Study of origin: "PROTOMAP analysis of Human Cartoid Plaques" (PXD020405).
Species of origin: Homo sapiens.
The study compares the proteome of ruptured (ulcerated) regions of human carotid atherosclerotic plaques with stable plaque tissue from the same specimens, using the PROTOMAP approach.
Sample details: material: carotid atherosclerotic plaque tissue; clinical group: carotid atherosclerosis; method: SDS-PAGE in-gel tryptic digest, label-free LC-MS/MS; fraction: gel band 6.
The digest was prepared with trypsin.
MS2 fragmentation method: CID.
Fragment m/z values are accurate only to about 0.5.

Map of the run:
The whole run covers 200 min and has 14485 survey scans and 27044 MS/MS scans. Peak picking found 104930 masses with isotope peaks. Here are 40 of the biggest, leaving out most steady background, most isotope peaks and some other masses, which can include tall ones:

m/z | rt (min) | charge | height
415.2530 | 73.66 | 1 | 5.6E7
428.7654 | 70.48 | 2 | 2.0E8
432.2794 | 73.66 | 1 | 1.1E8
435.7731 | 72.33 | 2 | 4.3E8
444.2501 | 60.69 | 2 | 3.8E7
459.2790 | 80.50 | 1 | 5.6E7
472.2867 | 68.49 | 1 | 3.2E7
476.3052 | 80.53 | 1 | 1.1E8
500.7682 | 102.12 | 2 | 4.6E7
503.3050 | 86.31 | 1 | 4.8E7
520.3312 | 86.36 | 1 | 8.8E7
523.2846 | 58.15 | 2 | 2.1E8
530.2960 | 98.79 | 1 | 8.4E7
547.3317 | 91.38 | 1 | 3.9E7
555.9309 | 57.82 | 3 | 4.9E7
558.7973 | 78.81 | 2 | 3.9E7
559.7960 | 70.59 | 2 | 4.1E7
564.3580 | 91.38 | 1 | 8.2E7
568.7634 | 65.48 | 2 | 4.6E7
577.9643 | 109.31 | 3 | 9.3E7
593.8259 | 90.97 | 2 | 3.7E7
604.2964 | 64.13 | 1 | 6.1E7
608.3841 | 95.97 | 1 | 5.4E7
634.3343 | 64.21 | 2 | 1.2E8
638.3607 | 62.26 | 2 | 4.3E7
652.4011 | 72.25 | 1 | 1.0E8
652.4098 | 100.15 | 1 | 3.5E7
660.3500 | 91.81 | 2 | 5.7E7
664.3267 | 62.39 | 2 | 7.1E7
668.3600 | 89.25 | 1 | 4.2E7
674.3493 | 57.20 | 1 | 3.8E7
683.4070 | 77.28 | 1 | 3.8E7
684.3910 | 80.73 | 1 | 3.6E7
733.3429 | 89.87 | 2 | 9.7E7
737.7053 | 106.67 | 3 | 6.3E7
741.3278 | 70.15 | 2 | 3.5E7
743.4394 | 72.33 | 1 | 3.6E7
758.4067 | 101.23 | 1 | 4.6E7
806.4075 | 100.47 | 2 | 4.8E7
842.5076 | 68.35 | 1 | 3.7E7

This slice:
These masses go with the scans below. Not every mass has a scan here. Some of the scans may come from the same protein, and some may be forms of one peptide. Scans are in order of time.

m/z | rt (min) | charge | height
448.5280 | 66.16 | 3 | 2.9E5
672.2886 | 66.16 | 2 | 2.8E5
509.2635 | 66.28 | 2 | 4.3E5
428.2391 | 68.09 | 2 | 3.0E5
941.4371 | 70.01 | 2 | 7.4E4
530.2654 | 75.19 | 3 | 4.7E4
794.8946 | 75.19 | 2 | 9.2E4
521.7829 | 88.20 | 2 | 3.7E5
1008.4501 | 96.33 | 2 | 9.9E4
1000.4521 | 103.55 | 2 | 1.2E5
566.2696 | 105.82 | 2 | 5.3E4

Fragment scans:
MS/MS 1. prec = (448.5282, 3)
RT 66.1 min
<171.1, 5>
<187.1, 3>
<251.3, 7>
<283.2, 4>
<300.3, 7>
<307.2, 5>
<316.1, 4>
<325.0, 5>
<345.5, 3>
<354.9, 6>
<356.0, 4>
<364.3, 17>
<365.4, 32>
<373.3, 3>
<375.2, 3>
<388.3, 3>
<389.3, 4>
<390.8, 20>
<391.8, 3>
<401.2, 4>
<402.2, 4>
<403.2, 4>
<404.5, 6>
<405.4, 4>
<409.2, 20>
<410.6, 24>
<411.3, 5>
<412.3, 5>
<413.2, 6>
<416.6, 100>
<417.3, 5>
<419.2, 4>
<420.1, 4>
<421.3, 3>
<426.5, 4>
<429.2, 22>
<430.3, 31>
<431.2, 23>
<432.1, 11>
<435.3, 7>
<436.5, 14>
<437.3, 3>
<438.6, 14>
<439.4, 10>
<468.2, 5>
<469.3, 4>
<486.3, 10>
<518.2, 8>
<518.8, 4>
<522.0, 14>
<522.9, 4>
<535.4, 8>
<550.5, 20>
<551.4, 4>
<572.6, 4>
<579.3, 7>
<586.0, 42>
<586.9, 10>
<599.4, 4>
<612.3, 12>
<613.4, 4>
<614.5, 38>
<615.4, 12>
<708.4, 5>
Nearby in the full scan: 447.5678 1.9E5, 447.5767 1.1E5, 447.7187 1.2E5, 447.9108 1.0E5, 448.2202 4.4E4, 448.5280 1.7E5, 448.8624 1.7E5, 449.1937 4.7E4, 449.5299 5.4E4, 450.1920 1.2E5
Interpretation: DADSQNPDAPEGK
Reliability: 98%
From: Coatomer subunit alpha (COPA, P53621)
Fragment annotation:
430.3 y4
522.0 y10^2
614.5 y12^2 +AD
389.3 b4

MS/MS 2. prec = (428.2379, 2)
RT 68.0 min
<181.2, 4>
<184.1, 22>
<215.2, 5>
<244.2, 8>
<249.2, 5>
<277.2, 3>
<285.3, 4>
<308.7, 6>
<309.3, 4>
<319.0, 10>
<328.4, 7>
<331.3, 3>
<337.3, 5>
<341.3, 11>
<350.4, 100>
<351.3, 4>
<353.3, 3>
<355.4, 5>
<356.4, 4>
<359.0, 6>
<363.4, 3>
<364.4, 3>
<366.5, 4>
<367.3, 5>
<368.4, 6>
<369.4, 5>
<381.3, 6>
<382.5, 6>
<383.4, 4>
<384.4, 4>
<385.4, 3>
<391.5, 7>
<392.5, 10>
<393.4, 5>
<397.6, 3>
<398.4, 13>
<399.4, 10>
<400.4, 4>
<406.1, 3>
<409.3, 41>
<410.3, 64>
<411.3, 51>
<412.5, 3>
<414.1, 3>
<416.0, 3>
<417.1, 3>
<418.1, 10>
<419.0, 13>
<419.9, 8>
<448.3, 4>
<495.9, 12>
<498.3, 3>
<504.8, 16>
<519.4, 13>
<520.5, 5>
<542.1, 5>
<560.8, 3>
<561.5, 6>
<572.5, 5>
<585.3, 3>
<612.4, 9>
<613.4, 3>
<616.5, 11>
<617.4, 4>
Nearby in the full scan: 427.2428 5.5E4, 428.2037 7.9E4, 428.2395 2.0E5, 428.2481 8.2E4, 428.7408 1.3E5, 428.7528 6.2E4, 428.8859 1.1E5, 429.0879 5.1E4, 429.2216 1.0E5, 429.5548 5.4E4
Interpretation: KDRDPPK
Reliability: 85%
From: Centrosomal protein of 164 kDa (CEP164, Q9UPV0)
Fragment annotation:
341.3 y3 +PPK
612.4 y5 +RD
498.3 b4-17
613.4 y5 M+1

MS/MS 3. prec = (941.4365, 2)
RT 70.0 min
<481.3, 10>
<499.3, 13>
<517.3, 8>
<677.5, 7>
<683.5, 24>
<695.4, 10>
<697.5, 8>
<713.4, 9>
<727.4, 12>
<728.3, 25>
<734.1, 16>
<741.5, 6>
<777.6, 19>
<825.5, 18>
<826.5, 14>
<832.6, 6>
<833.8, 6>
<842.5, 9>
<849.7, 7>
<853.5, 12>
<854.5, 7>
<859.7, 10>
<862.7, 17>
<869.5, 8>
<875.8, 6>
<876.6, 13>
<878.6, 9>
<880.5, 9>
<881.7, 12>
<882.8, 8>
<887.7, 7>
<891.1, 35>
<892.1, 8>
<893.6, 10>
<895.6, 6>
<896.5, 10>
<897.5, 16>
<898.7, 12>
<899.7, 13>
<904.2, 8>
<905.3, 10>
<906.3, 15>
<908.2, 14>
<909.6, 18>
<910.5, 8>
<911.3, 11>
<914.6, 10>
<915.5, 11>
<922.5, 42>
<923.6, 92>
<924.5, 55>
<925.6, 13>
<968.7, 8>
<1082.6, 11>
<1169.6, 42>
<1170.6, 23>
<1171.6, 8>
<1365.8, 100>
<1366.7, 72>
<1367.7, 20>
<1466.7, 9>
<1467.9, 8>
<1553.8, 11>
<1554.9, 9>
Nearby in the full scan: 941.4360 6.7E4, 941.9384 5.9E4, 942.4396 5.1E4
Interpretation: ASGISTPVSNDM(ox)C(cam)TQVAK
Reliability: 99%
From: ADAMTS-like protein 1 (ADAMTSL1, Q8N6G6)
Fragment annotation:
853.5 y7
968.7 y8 +D
1082.6 y9 +N
1169.6 y10 +S
1365.8 y12 +PV
683.5 y12^2
1466.7 y13 +T
734.1 y13^2
1553.8 y14 +S
777.6 y14^2
862.7 y16^2 +GI
906.3 y17^2 +S
517.3 b6
713.4 b8 +PV
914.6 b10 +SN
499.3 b6-18
695.4 b8-18
896.5 b10-18
854.5 y7 M+1
1170.6 y10 M+1
1366.7 y12 M+1
1467.9 y13 M+1
1554.9 y14 M+1

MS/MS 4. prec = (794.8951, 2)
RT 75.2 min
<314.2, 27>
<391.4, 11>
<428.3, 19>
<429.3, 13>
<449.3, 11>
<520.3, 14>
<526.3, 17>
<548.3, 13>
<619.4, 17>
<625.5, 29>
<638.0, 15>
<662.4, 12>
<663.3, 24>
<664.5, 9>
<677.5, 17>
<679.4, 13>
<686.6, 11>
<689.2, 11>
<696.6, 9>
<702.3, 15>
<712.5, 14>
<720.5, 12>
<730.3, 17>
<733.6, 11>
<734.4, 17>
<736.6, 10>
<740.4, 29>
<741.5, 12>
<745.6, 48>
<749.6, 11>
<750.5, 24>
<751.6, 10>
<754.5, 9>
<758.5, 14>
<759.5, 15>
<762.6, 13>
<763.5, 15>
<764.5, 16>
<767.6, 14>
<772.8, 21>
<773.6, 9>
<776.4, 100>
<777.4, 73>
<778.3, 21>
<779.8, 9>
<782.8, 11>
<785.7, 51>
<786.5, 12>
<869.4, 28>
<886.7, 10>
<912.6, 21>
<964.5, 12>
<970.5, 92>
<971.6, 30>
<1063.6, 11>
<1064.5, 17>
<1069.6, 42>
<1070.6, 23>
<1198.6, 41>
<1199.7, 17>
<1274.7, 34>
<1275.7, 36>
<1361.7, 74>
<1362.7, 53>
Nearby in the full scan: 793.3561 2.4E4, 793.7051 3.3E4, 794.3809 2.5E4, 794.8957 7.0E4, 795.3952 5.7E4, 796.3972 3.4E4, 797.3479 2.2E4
Interpretation: VKYEVTEDVYTSR
Reliability: 99%
From: DCC-interacting protein 13-alpha (APPL1, Q9UKG1)
Fragment annotation:
526.3 y4
625.5 y5 +V
740.4 y6 +D
869.4 y7 +E
970.5 y8 +T
1069.6 y9 +V
1198.6 y10 +E
1361.7 y11 +Y
745.6 y12^2 +K
391.4 b3 +VKY
520.3 b4 +E
619.4 b5 +V
720.5 b6 +T
964.5 b8 +ED
1063.6 b9 +V
785.7 parent-18^2
741.5 y6 M+1
971.6 y8 M+1
1070.6 y9 M+1
1199.7 y10 M+1
1362.7 y11 M+1

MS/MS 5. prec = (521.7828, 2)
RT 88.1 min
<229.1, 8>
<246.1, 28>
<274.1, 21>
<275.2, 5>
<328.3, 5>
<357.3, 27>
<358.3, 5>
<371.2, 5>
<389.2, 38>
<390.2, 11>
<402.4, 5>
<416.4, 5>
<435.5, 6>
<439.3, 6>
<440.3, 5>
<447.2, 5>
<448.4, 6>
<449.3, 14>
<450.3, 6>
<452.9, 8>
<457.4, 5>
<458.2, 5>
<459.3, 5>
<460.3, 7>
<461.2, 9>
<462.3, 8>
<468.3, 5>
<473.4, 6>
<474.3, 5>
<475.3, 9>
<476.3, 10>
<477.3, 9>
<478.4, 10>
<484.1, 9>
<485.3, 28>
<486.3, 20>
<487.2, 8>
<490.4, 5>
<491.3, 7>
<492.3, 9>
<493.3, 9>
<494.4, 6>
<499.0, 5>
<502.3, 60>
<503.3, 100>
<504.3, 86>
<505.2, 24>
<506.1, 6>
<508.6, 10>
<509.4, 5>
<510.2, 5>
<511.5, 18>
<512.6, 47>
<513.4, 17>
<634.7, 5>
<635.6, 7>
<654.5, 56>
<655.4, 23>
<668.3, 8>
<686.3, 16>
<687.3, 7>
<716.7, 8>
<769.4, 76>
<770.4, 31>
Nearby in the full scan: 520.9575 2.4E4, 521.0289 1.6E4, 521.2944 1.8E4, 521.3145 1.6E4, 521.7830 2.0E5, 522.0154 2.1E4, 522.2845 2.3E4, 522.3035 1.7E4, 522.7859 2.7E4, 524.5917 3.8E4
Interpretation: C(cam)LDPSLPLK
Reliability: 95%
From: Complement component C1q receptor (CD93, Q9NPY3)
Fragment annotation:
357.3 y3 +PLK
654.5 y6 +PSL
769.4 y7 +D
274.1 b2 +C(cam)L
389.2 b3 +D
686.3 b6 +PSL
371.2 b3-18
668.3 b6-18
246.1 a2
512.6 parent-18^2
358.3 y3 M+1
390.2 b3 M+1
655.4 y6 M+1
687.3 b6 M+1
770.4 y7 M+1

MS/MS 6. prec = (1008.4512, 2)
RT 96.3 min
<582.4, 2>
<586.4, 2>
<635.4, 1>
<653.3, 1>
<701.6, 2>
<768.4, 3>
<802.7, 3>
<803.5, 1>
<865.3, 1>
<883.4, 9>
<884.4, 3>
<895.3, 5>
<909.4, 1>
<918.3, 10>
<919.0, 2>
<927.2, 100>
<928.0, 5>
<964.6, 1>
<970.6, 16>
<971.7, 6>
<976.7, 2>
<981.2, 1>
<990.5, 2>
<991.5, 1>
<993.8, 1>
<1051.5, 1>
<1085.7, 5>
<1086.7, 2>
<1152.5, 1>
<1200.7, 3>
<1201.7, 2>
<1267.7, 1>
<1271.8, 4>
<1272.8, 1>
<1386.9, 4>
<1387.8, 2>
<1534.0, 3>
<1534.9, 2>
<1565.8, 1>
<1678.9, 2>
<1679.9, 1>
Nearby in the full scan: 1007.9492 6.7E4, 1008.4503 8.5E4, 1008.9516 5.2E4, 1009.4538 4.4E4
Interpretation: M(ox)TAFDADDPATDNALLRY
Reliability: 90%
From: Cadherin-13 (CDH13, P55290)
Fragment annotation:
768.4 b7
883.4 b8 +D
1051.5 b10 +PA
918.3 b17^2
884.4 b8 M+1

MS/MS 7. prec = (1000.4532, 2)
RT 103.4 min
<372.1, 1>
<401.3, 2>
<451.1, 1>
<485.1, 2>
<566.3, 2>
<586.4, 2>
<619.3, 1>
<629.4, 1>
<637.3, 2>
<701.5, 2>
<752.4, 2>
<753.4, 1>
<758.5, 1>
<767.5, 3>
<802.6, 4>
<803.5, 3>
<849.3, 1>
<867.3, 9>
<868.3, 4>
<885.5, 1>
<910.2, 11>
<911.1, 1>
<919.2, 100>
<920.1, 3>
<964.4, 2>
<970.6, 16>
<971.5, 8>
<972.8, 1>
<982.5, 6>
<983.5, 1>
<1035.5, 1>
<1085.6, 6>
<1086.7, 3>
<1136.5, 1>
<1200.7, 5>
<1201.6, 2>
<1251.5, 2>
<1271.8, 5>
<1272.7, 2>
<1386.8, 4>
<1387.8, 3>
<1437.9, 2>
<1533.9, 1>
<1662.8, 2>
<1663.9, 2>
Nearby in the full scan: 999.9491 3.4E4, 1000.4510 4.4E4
Relative to scan 6, the neutral mass is about 16.00 Da lighter. Moved by the same mass, divided by the ion's charge: that scan's b7 to 752.4, b8 to 867.3, b10 to 1035.5, b17^2 to 910.2.
Interpretation: MTAFDADDPATDNALLRY
Reliability: 90%
From: Cadherin-13 (CDH13, P55290)
Fragment annotation:
566.3 b5
637.3 b6 +A
752.4 b7 +D
867.3 b8 +D
964.4 b9 +P
1035.5 b10 +A
1136.5 b11 +T
1251.5 b12 +D
1662.8 b16
910.2 b17^2 +R
619.3 b6-18
849.3 b8-18
753.4 b7 M+1
868.3 b8 M+1
1663.9 b16 M+1

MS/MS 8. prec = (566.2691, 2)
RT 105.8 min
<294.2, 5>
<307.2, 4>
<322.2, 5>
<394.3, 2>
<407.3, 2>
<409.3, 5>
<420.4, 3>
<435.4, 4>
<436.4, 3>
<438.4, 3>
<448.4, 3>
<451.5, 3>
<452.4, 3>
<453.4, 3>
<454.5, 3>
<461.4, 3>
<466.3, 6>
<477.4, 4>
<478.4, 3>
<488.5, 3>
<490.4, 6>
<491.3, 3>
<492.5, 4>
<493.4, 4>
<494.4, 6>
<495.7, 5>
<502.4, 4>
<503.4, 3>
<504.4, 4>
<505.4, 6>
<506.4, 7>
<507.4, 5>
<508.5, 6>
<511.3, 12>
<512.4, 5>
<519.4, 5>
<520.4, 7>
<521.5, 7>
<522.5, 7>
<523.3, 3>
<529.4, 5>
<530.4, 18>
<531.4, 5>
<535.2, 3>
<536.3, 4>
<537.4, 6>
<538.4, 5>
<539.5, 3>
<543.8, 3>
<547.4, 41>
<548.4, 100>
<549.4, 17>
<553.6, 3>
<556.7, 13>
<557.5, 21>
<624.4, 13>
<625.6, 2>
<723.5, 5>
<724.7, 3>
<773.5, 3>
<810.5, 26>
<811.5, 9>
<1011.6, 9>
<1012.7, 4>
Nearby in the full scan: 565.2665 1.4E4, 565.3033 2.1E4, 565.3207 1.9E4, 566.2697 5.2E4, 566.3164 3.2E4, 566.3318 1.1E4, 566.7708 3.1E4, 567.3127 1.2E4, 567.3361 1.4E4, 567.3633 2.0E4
Interpretation: C(pam)FSVLGFC(cam)K
Reliability: 75%
From: X-ray repair cross-complementing protein 5 (XRCC5, P13010), if the peptide is right
Fragment annotation:
307.2 y2 +C(cam)K
511.3 y4 +GF
624.4 y5 +L
723.5 y6 +V
810.5 y7 +S
322.2 b2 +C(pam)F
409.3 b3 +S
508.5 b4 +V
490.4 b4-18
294.2 a2
557.5 parent-18^2
512.4 y4 M+1
625.6 y5 M+1
724.7 y6 M+1
811.5 y7 M+1

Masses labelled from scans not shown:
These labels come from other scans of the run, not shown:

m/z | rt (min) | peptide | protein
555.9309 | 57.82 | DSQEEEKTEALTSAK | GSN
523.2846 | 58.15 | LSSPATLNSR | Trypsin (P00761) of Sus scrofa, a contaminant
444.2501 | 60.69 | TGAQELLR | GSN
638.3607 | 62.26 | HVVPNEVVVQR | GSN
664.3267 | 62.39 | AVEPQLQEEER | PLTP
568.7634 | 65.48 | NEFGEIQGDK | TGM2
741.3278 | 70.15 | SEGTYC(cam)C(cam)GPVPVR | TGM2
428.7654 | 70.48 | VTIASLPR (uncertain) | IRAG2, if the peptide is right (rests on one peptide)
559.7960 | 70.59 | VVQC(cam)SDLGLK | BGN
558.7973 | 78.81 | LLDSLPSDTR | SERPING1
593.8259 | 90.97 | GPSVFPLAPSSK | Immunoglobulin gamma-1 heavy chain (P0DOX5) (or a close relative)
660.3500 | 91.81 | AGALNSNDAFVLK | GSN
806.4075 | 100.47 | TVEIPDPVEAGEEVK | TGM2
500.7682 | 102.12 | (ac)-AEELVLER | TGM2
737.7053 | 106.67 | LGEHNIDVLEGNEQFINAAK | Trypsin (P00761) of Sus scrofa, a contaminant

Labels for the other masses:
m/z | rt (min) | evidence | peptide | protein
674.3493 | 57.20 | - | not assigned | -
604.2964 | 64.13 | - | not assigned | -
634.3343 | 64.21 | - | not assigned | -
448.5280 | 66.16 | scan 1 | DADSQNPDAPEGK | COPA
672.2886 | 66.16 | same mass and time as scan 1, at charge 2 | DADSQNPDAPEGK | COPA
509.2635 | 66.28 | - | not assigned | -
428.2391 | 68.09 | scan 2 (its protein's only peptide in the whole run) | KDRDPPK | CEP164 (rests on one peptide)
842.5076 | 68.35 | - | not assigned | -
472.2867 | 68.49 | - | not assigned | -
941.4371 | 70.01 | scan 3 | ASGISTPVSNDM(ox)C(cam)TQVAK | ADAMTSL1
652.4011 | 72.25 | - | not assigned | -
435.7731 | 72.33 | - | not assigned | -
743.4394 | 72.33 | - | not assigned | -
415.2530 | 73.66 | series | likely an ethoxylated polymer, one of a series with steps of C2H4O | -
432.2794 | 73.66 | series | likely an ethoxylated polymer, one of a series with steps of C2H4O | -
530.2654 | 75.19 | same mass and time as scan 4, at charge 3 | VKYEVTEDVYTSR | APPL1
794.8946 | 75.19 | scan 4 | VKYEVTEDVYTSR | APPL1
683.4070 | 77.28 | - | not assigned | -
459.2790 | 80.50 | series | likely an ethoxylated polymer, one of a series with steps of C2H4O | -
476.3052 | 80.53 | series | likely an ethoxylated polymer, one of a series with steps of C2H4O | -
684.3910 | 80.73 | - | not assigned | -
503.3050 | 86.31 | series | likely an ethoxylated polymer, one of a series with steps of C2H4O | -
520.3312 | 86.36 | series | likely an ethoxylated polymer, one of a series with steps of C2H4O | -
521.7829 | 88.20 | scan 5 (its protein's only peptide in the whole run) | C(cam)LDPSLPLK | CD93 (rests on one peptide)
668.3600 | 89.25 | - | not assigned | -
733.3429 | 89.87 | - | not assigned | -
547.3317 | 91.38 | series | likely an ethoxylated polymer, one of a series with steps of C2H4O | -
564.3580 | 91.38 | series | likely an ethoxylated polymer, one of a series with steps of C2H4O | -
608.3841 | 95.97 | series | likely an ethoxylated polymer, one of a series with steps of C2H4O | -
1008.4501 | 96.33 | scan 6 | M(ox)TAFDADDPATDNALLRY | CDH13
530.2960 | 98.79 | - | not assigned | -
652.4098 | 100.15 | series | likely an ethoxylated polymer, one of a series with steps of C2H4O | -
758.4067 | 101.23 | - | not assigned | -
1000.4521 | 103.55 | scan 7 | MTAFDADDPATDNALLRY | CDH13
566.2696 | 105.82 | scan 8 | C(pam)FSVLGFC(cam)K (uncertain) | XRCC5, if the peptide is right
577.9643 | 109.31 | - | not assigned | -